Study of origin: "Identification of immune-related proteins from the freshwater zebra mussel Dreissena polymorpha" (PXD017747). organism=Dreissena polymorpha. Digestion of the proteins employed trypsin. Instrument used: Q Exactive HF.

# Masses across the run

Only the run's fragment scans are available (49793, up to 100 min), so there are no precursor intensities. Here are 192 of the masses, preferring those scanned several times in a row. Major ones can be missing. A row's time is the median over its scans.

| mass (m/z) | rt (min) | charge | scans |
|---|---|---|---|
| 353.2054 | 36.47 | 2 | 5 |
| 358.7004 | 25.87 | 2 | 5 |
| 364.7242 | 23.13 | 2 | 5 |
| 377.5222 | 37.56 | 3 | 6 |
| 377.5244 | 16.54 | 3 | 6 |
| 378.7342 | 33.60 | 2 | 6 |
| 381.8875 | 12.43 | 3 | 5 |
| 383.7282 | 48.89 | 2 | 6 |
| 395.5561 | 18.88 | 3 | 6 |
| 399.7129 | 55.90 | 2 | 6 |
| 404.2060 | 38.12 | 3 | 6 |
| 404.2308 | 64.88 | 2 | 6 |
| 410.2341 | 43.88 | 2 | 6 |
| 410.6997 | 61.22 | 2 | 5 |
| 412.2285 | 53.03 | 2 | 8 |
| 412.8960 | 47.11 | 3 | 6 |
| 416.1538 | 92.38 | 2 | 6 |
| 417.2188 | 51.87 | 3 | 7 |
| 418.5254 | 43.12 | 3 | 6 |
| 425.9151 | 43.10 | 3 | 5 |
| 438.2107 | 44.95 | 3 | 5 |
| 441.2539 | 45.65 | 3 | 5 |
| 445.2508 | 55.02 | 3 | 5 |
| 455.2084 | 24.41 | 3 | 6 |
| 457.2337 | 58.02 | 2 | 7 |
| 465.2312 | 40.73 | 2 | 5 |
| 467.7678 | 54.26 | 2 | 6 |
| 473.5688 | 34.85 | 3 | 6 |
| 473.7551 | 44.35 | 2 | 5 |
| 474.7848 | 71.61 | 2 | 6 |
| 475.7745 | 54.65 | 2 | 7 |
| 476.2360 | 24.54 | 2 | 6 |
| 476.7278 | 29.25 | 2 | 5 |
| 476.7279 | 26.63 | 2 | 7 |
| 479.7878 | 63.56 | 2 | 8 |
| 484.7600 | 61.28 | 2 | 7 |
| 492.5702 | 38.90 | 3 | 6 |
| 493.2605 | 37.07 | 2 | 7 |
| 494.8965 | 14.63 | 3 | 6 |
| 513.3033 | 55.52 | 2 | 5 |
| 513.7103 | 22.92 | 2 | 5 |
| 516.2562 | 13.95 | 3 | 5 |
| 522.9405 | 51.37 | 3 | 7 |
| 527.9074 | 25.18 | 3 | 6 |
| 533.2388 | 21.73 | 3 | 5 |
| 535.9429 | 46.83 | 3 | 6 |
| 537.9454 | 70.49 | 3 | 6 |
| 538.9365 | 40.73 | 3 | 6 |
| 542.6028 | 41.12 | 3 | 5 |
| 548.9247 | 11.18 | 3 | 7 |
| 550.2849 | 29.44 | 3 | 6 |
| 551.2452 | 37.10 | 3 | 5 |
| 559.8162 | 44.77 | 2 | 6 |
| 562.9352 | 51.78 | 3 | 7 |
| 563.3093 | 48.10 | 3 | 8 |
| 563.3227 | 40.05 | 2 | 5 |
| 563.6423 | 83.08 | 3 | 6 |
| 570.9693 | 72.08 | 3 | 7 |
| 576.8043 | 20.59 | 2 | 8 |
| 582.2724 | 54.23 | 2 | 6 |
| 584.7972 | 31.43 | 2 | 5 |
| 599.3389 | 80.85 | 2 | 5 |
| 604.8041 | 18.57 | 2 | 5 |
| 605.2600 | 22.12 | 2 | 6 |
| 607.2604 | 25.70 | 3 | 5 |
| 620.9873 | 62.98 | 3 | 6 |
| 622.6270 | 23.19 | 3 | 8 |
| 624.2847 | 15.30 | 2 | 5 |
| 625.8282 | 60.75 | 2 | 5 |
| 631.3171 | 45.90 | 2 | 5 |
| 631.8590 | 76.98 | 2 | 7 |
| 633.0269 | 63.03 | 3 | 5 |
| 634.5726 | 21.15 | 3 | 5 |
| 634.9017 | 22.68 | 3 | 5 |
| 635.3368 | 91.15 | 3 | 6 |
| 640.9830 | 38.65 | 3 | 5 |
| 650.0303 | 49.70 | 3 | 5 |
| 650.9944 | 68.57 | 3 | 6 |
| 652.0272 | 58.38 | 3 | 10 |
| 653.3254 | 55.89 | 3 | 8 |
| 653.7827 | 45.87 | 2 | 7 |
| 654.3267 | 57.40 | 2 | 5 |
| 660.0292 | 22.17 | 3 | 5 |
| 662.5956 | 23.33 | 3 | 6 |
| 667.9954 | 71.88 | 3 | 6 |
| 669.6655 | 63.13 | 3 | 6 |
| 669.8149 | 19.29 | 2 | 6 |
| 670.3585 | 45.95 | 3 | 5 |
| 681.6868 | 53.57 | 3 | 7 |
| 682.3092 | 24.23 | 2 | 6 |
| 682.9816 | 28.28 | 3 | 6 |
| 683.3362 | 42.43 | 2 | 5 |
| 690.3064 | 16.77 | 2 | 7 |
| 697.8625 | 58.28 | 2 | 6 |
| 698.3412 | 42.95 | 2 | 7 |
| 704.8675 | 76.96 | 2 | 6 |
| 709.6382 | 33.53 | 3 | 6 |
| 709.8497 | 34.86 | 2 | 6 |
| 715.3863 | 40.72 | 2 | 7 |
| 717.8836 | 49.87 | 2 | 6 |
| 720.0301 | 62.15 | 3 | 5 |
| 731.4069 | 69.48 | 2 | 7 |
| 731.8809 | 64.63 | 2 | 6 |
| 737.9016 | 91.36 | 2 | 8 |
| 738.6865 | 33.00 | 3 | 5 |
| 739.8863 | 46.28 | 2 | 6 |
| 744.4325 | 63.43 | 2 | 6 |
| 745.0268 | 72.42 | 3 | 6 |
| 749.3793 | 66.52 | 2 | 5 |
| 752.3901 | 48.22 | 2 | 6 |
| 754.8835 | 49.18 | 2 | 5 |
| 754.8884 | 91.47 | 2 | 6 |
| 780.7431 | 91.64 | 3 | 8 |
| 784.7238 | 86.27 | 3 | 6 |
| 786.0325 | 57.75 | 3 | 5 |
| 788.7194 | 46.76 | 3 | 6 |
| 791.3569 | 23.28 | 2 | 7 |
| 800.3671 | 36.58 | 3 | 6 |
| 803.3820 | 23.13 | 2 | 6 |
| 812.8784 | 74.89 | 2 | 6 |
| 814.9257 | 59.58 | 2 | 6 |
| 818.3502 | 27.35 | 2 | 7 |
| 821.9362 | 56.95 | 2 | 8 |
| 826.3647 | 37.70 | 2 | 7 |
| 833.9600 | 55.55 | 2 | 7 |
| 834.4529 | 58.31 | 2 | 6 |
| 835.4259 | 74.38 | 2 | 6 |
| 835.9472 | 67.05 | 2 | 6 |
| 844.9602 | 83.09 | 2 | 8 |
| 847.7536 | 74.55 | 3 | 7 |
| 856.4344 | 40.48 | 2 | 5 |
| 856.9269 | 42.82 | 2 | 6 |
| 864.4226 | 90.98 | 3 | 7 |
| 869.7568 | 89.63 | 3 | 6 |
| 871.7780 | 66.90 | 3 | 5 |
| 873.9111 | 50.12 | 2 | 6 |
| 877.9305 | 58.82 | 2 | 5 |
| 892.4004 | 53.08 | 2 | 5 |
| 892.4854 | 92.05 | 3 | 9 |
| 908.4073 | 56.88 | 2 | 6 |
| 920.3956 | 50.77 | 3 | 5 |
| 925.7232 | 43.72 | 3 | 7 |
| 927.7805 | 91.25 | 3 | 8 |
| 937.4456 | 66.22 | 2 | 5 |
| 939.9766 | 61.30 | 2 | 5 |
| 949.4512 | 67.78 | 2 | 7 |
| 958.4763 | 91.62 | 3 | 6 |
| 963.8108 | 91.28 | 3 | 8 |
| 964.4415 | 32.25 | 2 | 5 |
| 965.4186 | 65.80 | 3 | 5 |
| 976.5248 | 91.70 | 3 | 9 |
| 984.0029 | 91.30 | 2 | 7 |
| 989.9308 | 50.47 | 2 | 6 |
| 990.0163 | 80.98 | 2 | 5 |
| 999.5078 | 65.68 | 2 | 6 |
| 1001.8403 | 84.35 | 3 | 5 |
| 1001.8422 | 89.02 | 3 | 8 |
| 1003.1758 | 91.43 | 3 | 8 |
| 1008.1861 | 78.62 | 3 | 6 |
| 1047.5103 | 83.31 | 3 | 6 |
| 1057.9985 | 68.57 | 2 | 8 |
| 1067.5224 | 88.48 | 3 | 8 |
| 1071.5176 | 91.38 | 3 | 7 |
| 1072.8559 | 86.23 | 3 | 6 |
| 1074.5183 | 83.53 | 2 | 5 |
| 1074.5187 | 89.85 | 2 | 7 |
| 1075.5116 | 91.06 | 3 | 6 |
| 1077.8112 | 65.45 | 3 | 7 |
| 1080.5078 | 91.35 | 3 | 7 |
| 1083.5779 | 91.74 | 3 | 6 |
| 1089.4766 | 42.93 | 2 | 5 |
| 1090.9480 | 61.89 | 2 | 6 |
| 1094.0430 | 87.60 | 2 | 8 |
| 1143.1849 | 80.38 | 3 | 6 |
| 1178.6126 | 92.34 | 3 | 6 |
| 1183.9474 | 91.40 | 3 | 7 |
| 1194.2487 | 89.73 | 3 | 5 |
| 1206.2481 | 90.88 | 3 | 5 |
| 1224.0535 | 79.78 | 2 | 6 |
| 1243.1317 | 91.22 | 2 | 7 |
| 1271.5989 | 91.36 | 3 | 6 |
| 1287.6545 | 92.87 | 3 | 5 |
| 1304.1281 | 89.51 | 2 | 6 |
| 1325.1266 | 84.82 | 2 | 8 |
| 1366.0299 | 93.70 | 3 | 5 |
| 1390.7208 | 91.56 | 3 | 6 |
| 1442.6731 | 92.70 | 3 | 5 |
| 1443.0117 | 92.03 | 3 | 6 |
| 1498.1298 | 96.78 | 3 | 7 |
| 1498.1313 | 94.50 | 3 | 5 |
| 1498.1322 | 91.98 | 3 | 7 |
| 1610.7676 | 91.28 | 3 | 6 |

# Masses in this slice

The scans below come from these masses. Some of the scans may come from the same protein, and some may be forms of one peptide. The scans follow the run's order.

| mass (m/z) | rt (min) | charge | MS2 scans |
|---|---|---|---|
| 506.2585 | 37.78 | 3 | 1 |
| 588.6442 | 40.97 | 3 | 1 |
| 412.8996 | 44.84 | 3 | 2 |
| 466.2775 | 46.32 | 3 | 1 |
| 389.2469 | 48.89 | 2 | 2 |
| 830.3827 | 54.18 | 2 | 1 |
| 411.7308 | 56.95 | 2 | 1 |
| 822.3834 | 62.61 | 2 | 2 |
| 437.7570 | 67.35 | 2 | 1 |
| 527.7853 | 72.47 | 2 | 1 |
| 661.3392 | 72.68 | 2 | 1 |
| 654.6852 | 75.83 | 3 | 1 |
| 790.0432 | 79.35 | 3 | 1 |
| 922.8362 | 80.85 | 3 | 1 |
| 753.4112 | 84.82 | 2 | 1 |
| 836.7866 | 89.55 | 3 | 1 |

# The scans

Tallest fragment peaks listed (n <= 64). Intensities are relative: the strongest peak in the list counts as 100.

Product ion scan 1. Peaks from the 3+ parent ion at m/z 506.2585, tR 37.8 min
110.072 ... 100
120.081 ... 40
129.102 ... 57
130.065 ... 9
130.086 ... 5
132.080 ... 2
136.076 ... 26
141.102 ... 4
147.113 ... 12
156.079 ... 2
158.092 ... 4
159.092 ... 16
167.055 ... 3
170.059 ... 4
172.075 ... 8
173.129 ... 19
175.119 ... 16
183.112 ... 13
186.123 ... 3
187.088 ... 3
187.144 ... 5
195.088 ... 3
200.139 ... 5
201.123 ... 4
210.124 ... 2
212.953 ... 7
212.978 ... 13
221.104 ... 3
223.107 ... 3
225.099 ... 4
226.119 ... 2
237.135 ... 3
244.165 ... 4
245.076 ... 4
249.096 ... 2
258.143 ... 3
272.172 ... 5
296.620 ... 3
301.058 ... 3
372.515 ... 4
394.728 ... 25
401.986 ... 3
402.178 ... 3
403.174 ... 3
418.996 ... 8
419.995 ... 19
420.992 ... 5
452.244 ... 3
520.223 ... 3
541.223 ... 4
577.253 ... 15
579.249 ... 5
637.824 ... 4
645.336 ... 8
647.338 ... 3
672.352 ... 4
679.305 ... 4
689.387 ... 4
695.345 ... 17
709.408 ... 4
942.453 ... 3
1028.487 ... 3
Peak assignments: none made
Rank 1: none found

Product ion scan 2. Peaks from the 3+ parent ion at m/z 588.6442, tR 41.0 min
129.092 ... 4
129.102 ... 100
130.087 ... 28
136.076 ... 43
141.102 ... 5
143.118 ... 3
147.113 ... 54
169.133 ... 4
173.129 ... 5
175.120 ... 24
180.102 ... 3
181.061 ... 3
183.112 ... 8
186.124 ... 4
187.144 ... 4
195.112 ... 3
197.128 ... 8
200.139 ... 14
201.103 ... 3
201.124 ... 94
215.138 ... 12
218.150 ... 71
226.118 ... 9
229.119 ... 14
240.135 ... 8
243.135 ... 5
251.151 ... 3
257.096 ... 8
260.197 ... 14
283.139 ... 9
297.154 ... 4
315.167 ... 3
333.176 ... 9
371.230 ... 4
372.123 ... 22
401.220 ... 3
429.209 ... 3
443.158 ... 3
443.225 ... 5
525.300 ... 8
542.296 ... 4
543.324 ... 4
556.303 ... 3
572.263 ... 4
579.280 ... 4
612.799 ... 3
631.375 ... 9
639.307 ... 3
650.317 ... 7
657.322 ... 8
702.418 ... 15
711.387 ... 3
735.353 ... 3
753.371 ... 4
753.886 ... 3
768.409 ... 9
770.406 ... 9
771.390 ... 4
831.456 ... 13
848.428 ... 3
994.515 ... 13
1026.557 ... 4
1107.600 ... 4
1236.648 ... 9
Peak assignments:
m/z 129.102: y1-H2O
m/z 130.087: y1-NH3
m/z 136.076: Y immonium
m/z 147.113: y1
m/z 186.124: internal GK
m/z 201.124: a2
m/z 215.138: internal EL-CO
m/z 229.119: b2
m/z 243.135: internal EL
m/z 260.197: y2
m/z 315.167: a3
m/z 371.230: y3-H2O
m/z 429.209: internal NGKE
m/z 443.225: internal EANK
m/z 631.375: y5
m/z 639.307: b6-H2O
m/z 657.322: b6
m/z 702.418: y6
m/z 711.387: y12++
m/z 753.371: b7-NH3
m/z 768.409: y13++
m/z 770.406: b7
m/z 831.456: y7
m/z 994.515: y8
m/z 1107.600: y9
m/z 1236.648: y10
Rank 1: DLNGKELYEANKEIK - very strong, 99%
From: Uncharacterized protein (DPMN_121882, A0A9D4GQW9)

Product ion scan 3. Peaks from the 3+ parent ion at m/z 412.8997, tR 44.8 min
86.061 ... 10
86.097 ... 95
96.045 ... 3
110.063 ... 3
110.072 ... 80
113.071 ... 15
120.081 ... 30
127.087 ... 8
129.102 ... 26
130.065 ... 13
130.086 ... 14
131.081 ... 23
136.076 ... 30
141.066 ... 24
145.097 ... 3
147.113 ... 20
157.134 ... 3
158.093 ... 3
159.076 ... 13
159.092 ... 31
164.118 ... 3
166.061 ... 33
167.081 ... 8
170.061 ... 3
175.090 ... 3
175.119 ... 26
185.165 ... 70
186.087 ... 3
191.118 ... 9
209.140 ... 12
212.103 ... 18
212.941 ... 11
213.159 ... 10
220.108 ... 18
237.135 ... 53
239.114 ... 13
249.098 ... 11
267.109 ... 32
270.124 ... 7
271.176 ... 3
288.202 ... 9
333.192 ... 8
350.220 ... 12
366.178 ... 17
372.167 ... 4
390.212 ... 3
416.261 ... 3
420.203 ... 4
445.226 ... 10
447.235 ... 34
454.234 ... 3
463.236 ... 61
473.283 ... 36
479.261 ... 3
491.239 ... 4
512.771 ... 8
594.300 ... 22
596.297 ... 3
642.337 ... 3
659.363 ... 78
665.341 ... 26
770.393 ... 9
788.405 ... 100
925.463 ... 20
Peak assignments:
m/z 86.097: L/I immonium
m/z 110.072: H immonium
m/z 158.093: y1-NH3
m/z 159.092: W immonium
m/z 175.119: y1
m/z 185.165: a2
m/z 186.087: internal GQ
m/z 209.140: internal VH-CO
m/z 213.159: b2
m/z 237.135: internal VH
m/z 239.114: internal HE-CO
m/z 249.098: internal HE-H2O
m/z 267.109: internal HE
m/z 271.176: y2-NH3
m/z 288.202: y2
m/z 350.220: internal IVH
m/z 366.178: internal VHE
m/z 372.167: internal WGQ
m/z 416.261: y3
m/z 454.234: y7-H2O++
m/z 463.236: y7++
m/z 473.283: y4
m/z 479.261: internal IVHE
m/z 512.771: y8++
m/z 642.337: y5-NH3
m/z 659.363: y5
m/z 770.393: y6-H2O
m/z 788.405: y6
m/z 925.463: y7
Rank 1: VIVHEWGQLR - very strong, 99%
From: VWFA domain-containing protein (DPMN_096816, A0A9D4R4U5)
Likely co-fragmented peptide: GTAFGGWK/2 at m/z 412.21, with y1 147.113, b2 159.076, y2 333.192, y3 390.212, y4 447.235, y5 594.300, y6 665.341

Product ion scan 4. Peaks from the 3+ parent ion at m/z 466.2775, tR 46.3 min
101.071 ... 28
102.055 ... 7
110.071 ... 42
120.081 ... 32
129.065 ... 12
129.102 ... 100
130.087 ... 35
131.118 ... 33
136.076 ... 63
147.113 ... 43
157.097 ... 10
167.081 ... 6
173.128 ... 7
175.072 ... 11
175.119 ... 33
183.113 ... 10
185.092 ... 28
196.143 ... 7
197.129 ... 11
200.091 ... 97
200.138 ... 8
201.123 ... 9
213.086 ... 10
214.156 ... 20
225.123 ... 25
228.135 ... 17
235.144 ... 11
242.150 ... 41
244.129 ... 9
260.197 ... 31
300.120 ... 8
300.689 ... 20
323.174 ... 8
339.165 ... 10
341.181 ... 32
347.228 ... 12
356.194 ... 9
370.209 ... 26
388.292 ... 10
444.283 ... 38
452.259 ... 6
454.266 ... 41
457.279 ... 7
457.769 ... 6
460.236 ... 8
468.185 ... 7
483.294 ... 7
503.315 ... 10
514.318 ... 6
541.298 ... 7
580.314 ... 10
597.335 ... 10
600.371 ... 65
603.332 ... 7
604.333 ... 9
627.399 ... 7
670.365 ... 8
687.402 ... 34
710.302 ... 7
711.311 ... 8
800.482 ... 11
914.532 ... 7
Peak assignments:
m/z 101.071: Q immonium
m/z 129.102: y1-H2O
m/z 130.087: y1-NH3
m/z 147.113: y1
m/z 214.156: a2
m/z 225.123: b2-NH3
m/z 242.150: b2
m/z 260.197: y2
m/z 300.120: internal SPD
m/z 300.689: y5++
m/z 341.181: internal PDK
m/z 356.194: internal QLN
m/z 370.209: b3
m/z 388.292: y3
m/z 454.266: internal PDKI
m/z 457.769: y8++
m/z 483.294: b4
m/z 503.315: y4
m/z 580.314: b5-NH3
m/z 597.335: b5
m/z 600.371: y5
m/z 687.402: y6
m/z 800.482: y7
m/z 914.532: y8
Rank 1: LQQLNISPDKIK - very strong, 99%
From: Probable glycerol kinase (DPMN_031723, A0A9D4RIA3)

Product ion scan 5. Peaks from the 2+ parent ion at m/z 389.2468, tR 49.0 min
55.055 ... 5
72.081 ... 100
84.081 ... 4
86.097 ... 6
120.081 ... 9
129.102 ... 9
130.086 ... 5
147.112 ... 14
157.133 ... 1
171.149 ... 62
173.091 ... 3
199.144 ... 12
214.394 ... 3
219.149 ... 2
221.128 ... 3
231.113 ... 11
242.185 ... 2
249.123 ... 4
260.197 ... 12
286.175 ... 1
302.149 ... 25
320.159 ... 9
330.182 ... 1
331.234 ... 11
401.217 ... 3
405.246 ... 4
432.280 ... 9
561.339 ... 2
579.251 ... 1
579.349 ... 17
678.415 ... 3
Peak assignments:
m/z 72.081: V immonium
m/z 84.081: K-NH3 immonium
m/z 86.097: L/I immonium
m/z 120.081: F immonium
m/z 129.102: y1-H2O
m/z 130.086: y1-NH3
m/z 147.112: y1
m/z 171.149: a2
m/z 173.091: internal TA
m/z 199.144: b2
m/z 221.128: internal FT-CO
m/z 231.113: internal FT-H2O
m/z 242.185: y2-H2O
m/z 249.123: internal FT
m/z 260.197: y2
m/z 286.175: internal TAL
m/z 302.149: internal FTA-H2O
m/z 320.159: internal FTA
m/z 331.234: y3
m/z 432.280: y4
m/z 561.339: y5-H2O
m/z 579.349: y5
m/z 678.415: y6
Rank 1: VVFTALK - very strong, 99%
From: C1q domain-containing protein (DPMN_013942, A0A9D4S304)

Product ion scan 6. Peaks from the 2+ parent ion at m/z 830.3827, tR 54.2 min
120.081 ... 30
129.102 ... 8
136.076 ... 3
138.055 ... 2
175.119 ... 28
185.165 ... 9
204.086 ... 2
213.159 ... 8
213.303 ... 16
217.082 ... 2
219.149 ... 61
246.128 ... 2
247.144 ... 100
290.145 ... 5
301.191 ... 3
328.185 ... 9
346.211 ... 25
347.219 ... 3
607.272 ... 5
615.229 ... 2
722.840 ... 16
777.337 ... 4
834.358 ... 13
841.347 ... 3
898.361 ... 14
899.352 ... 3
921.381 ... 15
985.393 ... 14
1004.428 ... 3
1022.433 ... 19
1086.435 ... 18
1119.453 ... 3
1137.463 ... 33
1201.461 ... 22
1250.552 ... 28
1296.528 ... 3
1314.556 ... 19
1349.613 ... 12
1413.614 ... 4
Peak assignments: none made
Rank 1: unassigned

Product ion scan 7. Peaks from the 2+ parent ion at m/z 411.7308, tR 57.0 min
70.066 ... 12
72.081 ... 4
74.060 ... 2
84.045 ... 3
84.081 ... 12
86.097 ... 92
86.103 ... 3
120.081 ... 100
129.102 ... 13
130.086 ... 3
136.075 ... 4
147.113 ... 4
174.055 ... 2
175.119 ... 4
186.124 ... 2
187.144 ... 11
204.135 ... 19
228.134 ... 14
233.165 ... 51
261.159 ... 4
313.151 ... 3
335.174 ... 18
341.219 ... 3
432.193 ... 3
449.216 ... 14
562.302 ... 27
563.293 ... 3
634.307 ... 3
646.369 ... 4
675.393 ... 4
Peak assignments:
m/z 84.081: K-NH3 immonium
m/z 86.097: L/I immonium
m/z 120.081: F immonium
m/z 129.102: y1-H2O
m/z 130.086: y1-NH3
m/z 147.113: y1
m/z 186.124: y2-H2O
m/z 204.135: y2
m/z 228.134: internal IN
m/z 233.165: a2
m/z 261.159: b2
m/z 335.174: y3
m/z 341.219: internal IIN
m/z 432.193: y4-NH3
m/z 449.216: y4
m/z 562.302: y5
m/z 675.393: y6
Rank 1: FIINMGK - very strong, 99%
From: Beta-lactamase-related domain-containing protein (DPMN_117232, A0A9D4QUP4)

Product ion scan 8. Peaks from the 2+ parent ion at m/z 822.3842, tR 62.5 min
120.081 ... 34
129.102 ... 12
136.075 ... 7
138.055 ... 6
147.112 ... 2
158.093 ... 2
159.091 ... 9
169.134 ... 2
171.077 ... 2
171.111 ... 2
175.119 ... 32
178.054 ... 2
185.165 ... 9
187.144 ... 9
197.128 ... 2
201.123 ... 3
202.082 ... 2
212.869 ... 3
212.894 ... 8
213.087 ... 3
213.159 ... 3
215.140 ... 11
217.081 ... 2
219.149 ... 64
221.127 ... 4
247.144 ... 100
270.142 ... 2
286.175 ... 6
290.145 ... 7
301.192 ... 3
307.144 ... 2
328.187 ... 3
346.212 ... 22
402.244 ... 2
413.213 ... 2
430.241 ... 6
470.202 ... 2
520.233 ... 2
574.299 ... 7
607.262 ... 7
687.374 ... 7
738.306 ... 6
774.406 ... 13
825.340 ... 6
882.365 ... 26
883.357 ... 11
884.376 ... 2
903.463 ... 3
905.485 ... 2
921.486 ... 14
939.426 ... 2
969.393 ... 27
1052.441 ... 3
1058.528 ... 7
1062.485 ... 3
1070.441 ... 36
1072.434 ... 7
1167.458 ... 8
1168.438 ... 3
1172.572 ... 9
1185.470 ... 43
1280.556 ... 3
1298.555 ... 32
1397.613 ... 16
Peak assignments: none made
Rank 1: no confident match

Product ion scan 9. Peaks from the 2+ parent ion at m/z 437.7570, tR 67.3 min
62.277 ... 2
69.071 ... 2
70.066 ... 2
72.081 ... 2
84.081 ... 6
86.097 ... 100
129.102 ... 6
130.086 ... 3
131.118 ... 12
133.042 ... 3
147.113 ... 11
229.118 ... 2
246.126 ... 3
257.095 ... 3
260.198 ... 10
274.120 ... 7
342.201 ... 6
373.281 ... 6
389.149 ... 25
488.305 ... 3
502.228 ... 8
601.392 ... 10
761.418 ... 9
Peak assignments:
m/z 84.081: K-NH3 immonium
m/z 86.097: L/I immonium
m/z 129.102: y1-H2O
m/z 130.086: y1-NH3
m/z 133.042: C(cam) immonium
m/z 147.113: y1
m/z 229.118: internal LD
m/z 246.126: a2
m/z 260.198: y2
m/z 274.120: b2
m/z 342.201: internal LDI
m/z 373.281: y3
m/z 389.149: internal C[+57.0215]LD
m/z 488.305: y4
m/z 502.228: b4
m/z 601.392: y5
m/z 761.418: y6
Rank 1: IC[+57.0215]LDILK - very strong, 98%
From: E2 ubiquitin-conjugating enzyme (DPMN_115969, A0A9D4QT42)

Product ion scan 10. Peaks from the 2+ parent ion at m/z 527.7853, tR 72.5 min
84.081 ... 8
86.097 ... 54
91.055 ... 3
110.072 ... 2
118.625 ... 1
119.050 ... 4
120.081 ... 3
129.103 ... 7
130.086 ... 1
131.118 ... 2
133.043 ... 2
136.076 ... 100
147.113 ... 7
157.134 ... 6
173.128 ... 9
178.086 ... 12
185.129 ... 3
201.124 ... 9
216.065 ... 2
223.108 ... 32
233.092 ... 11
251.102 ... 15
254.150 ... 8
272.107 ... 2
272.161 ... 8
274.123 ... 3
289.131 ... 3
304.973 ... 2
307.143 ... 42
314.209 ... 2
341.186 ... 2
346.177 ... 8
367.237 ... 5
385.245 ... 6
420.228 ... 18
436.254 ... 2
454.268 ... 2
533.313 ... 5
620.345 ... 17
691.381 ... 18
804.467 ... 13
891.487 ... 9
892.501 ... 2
Peak assignments:
m/z 84.081: K-NH3 immonium
m/z 86.097: L/I immonium
m/z 129.103: y1-H2O
m/z 130.086: y1-NH3
m/z 133.043: C(cam) immonium
m/z 136.076: Y immonium
m/z 147.113: y1
m/z 157.134: internal LA-CO
m/z 173.128: internal SL-CO
m/z 185.129: internal LA
m/z 201.124: internal SL
m/z 223.108: a2
m/z 233.092: b2-H2O
m/z 251.102: b2
m/z 254.150: internal SLA-H2O
m/z 272.161: internal SLA
m/z 274.123: internal LC[+57.0215]
m/z 289.131: y2-H2O
m/z 307.143: y2
m/z 314.209: internal SLL
m/z 346.177: b3-H2O
m/z 385.245: internal LASL
m/z 420.228: y3
m/z 533.313: y4
m/z 620.345: y5
m/z 691.381: y6
m/z 804.467: y7
Rank 1: YSLASLLC[+57.0215]K - very strong, 99%
From: Peroxidase (DPMN_172076, A0A9D4E0B5)

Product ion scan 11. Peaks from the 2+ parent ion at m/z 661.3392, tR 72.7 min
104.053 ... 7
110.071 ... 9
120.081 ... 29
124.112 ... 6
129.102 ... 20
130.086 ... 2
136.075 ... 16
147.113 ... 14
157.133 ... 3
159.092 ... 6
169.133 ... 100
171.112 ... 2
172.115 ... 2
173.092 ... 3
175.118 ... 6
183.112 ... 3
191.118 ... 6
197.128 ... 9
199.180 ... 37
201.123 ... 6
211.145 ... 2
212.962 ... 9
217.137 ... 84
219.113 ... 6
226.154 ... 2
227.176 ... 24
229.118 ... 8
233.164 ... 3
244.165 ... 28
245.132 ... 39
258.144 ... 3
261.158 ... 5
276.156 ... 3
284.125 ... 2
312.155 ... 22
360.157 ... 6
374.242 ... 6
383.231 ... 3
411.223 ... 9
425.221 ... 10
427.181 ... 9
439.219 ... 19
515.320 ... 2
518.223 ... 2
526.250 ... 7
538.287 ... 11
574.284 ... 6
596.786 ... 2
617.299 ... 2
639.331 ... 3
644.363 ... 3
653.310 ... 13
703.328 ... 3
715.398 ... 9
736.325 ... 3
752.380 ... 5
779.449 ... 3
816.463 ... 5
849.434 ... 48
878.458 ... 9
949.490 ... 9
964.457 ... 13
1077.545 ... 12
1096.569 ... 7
Peak assignments:
m/z 104.053: M immonium
m/z 129.102: y1-H2O
m/z 130.086: y1-NH3
m/z 136.075: Y immonium
m/z 147.113: y1
m/z 217.137: a2
m/z 245.132: b2
m/z 258.144: y2-H2O
m/z 276.156: y2
m/z 312.155: internal DPV
m/z 360.157: internal MLD
m/z 411.223: internal PVDV
m/z 425.221: y7++
m/z 427.181: internal DPVD
m/z 439.219: y3
m/z 538.287: y4
m/z 574.284: internal PVDVY
m/z 653.310: y5
m/z 703.328: internal PVDVYE
m/z 752.380: y6
m/z 849.434: y7
m/z 964.457: y8
m/z 1077.545: y9
Rank 1: LMLDPVDVYEK - very strong, 99%
From: Beta-lactamase-related domain-containing protein (DPMN_117232, A0A9D4QUP4)

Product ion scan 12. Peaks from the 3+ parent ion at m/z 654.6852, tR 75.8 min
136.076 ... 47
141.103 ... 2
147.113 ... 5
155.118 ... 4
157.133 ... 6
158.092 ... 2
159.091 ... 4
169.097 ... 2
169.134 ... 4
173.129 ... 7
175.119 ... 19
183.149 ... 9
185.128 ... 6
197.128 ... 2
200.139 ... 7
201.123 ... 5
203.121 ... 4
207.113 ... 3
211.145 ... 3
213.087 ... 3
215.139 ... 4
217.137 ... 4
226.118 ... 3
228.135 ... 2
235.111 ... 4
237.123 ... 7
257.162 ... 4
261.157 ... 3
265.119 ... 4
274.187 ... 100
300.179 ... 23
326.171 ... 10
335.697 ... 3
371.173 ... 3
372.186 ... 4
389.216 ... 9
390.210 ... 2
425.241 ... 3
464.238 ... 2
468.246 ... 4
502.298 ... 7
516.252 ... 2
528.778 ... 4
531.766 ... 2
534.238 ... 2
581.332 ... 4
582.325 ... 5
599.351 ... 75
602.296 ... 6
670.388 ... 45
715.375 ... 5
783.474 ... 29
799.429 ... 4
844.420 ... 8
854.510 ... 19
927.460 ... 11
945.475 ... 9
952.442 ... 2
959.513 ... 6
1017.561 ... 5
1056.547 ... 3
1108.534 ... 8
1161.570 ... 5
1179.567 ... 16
Peak assignments:
m/z 136.076: Y immonium
m/z 141.103: b3-H2O++
m/z 157.133: internal AI-CO
m/z 158.092: y1-NH3
m/z 169.097: internal AP
m/z 175.119: y1
m/z 183.149: internal PI-CO
m/z 185.128: internal AI
m/z 200.139: b2
m/z 211.145: internal PI
m/z 237.123: internal TY-CO
m/z 257.162: y2-NH3
m/z 265.119: internal TY
m/z 274.187: y2
m/z 300.179: y5++
m/z 326.171: internal PID
m/z 335.697: y6++
m/z 372.186: y3-NH3
m/z 389.216: y3
m/z 425.241: internal PIDV
m/z 464.238: b9-H2O++
m/z 502.298: y4
m/z 582.325: y5-NH3
m/z 599.351: y5
m/z 602.296: b6
m/z 670.388: y6
m/z 715.375: b7
m/z 783.474: y7
m/z 844.420: b8
m/z 854.510: y8
m/z 927.460: b9-H2O
m/z 945.475: b9
m/z 1108.534: b10
m/z 1161.570: b11-H2O
m/z 1179.567: b11
Rank 1: AKVGDMLETYAIAPIDVR - moderate, 75%

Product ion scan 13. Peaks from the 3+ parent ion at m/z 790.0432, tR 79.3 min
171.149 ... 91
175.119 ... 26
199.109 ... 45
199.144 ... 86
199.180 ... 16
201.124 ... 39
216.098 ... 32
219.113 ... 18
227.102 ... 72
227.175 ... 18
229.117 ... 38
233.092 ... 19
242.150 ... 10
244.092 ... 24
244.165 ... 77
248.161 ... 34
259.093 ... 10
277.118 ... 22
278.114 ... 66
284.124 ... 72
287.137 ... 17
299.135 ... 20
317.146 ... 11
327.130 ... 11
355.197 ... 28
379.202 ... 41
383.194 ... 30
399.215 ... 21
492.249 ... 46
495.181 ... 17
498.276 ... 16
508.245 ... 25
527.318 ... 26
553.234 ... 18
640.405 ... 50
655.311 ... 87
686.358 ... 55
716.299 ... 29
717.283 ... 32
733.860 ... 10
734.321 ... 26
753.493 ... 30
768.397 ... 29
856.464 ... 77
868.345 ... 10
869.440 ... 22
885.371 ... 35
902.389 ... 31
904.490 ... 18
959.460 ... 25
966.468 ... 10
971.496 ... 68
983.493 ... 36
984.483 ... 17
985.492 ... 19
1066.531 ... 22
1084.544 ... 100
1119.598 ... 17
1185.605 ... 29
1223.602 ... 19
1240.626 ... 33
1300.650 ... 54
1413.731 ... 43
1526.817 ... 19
Peak assignments: none made
Rank 1: no reliable match
Part of the spectrum fits: VVVEESQALLDTLDGISTVHSR/3 at m/z 790.08, with y1 175.119, b2 199.144, y4 498.276, y6 686.358, y8 856.464, y9 971.496, y12 1300.650, y13 1413.731, y14 1526.817

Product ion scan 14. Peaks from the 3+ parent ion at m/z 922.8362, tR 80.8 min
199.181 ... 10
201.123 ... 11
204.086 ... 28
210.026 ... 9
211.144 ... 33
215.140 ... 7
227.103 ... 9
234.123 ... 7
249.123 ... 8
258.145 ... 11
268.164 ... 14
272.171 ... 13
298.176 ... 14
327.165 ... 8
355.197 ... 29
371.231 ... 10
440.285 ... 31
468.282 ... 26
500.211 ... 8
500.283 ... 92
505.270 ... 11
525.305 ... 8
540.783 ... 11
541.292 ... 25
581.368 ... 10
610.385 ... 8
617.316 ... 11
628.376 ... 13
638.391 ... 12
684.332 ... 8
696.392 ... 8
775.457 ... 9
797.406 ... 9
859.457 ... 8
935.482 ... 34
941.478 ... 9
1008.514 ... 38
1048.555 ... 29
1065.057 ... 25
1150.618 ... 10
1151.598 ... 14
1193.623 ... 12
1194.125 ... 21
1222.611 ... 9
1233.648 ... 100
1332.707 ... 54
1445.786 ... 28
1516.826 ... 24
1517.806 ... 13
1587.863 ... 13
Peak assignments:
m/z 201.123: y2-NH3
m/z 211.144: internal LP
m/z 258.145: internal ISG
m/z 268.164: b3
m/z 298.176: internal PIS
m/z 355.197: internal PISG
m/z 440.285: a5
m/z 468.282: b5
m/z 500.283: y5
m/z 525.305: b6
m/z 581.368: internal PISGIL
m/z 617.316: y11++
m/z 628.376: y6
m/z 638.391: b7
m/z 775.457: y7
m/z 935.482: y8
m/z 1008.514: y19++
m/z 1048.555: y9
m/z 1065.057: y20++
m/z 1193.623: y23++
m/z 1194.125: y23++ iso1
m/z 1233.648: y11
m/z 1332.707: y12
m/z 1445.786: y13
m/z 1516.826: y14
m/z 1587.863: y15
Rank 1: GLPISGILGDQQAALVGQLC[+57.0215]FKPGQAK - very strong, 99%
From: Probable glycerol kinase (DPMN_031723, A0A9D4RIA3)

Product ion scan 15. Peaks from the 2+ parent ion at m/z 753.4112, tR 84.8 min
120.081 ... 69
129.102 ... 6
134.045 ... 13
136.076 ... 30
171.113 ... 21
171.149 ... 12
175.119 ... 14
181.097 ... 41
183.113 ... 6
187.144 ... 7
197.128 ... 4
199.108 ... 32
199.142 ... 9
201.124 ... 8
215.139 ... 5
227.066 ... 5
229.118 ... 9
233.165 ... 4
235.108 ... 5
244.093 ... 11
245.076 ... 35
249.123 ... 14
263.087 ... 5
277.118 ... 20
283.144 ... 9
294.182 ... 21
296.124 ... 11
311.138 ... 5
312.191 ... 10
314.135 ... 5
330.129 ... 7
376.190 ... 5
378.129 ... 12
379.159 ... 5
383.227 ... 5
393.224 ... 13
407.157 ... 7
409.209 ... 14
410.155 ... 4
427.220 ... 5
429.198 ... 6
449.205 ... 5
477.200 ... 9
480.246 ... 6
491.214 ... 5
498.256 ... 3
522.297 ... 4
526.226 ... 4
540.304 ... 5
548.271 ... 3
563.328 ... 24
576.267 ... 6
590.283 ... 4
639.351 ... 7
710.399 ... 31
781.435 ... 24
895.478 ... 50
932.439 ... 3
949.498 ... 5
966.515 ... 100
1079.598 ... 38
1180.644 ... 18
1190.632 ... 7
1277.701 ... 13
Peak assignments:
m/z 120.081: F immonium
m/z 171.113: internal GI
m/z 175.119: y1
m/z 181.097: internal PT-H2O
m/z 187.144: internal TI-CO
m/z 197.128: internal TI-H2O
m/z 199.108: internal PT
m/z 201.124: a2
m/z 215.139: internal TI
m/z 229.118: b2
m/z 294.182: internal PTI-H2O
m/z 296.124: internal DPT-H2O
m/z 312.191: internal PTI
m/z 314.135: internal DPT
m/z 383.227: internal PTIA
m/z 393.224: y3
m/z 409.209: b4-H2O
m/z 427.220: b4
m/z 522.297: b5-H2O
m/z 540.304: b5
m/z 563.328: y5
m/z 639.351: y12++
m/z 710.399: y6
m/z 781.435: y7
m/z 895.478: y8
m/z 966.515: y9
m/z 1079.598: y10
m/z 1180.644: y11
m/z 1277.701: y12
Rank 1: LDPTIANAFGIAFR - very strong, 99%
From: Peroxidase (DPMN_172076, A0A9D4E0B5)

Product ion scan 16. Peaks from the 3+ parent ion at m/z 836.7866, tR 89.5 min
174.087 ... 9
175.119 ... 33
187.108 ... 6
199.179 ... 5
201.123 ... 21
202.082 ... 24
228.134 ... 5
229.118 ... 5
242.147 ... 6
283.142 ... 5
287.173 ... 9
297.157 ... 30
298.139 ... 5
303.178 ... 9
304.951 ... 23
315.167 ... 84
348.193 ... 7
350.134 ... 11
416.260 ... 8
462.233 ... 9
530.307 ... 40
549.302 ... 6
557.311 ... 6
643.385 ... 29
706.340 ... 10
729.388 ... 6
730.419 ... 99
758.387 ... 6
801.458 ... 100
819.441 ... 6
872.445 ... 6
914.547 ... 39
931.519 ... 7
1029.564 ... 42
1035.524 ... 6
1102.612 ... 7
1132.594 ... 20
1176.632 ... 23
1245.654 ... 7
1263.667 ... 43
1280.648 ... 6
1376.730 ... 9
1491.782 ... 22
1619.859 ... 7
Peak assignments:
m/z 174.087: a2
m/z 175.119: y1
m/z 201.123: internal SL
m/z 202.082: b2
m/z 228.134: internal LN
m/z 229.118: internal DI
m/z 287.173: a3
m/z 297.157: b3-H2O
m/z 298.139: b3-NH3
m/z 303.178: y2
m/z 315.167: b3
m/z 348.193: internal SLF
m/z 350.134: internal SFD
m/z 416.260: y3
m/z 462.233: b4
m/z 530.307: y4
m/z 643.385: y5
m/z 730.419: y6
m/z 758.387: b7-H2O
m/z 801.458: y7
m/z 872.445: b8-NH3
m/z 914.547: y8
m/z 1029.564: y9
m/z 1132.594: b10
m/z 1176.632: y10
m/z 1245.654: y11-H2O
m/z 1263.667: y11
m/z 1376.730: y12
m/z 1491.782: y13
m/z 1619.859: y14
Rank 1: NSLFVNTIKDISFDLASLNIQR - very strong, 99%
From: Peroxidase (DPMN_172076, A0A9D4E0B5)

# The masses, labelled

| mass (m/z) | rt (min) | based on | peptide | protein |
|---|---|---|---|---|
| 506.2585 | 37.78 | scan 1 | unassigned | - |
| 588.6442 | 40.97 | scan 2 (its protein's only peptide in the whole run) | DLNGKELYEANKEIK | Uncharacterized protein (A0A9D4GQW9) (rests on one peptide) |
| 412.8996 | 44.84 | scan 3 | VIVHEWGQLR | VWFA domain-containing protein (A0A9D4R4U5) |
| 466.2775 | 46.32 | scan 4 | LQQLNISPDKIK | Probable glycerol kinase (A0A9D4RIA3) |
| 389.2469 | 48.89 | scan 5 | VVFTALK | C1q domain-containing protein (A0A9D4S304) |
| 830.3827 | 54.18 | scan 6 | unassigned | - |
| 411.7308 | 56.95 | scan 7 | FIINMGK | Beta-lactamase-related domain-containing protein (A0A9D4QUP4) |
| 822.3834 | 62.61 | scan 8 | unassigned | - |
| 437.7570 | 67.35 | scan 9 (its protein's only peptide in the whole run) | IC[+57.0215]LDILK | E2 ubiquitin-conjugating enzyme (A0A9D4QT42) (rests on one peptide) |
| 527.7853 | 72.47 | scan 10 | YSLASLLC[+57.0215]K | Peroxidase (A0A9D4E0B5) |
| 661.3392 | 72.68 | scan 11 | LMLDPVDVYEK | Beta-lactamase-related domain-containing protein (A0A9D4QUP4) |
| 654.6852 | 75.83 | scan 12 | AKVGDMLETYAIAPIDVR (uncertain) | - |
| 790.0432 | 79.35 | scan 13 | unassigned | - |
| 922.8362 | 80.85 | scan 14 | GLPISGILGDQQAALVGQLC[+57.0215]FKPGQAK | Probable glycerol kinase (A0A9D4RIA3) |
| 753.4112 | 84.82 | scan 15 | LDPTIANAFGIAFR | Peroxidase (A0A9D4E0B5) |
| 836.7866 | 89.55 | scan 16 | NSLFVNTIKDISFDLASLNIQR | Peroxidase (A0A9D4E0B5) |

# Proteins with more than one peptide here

- Scans 4 and 14: 2 peptides of Probable glycerol kinase (DPMN_031723, A0A9D4RIA3). These scans cover residues 70-81 and 246-272 of its 453 residues.
- Scans 7 and 11: 2 peptides of Beta-lactamase-related domain-containing protein (DPMN_117232, A0A9D4QUP4). These scans cover residues 218-228 and 273-279 of its 551 residues.
- Scans 10, 15 and 16: 3 peptides of Peroxidase (DPMN_172076, A0A9D4E0B5). These scans cover residues 127-140, 212-233 and 346-354 of its 425 residues.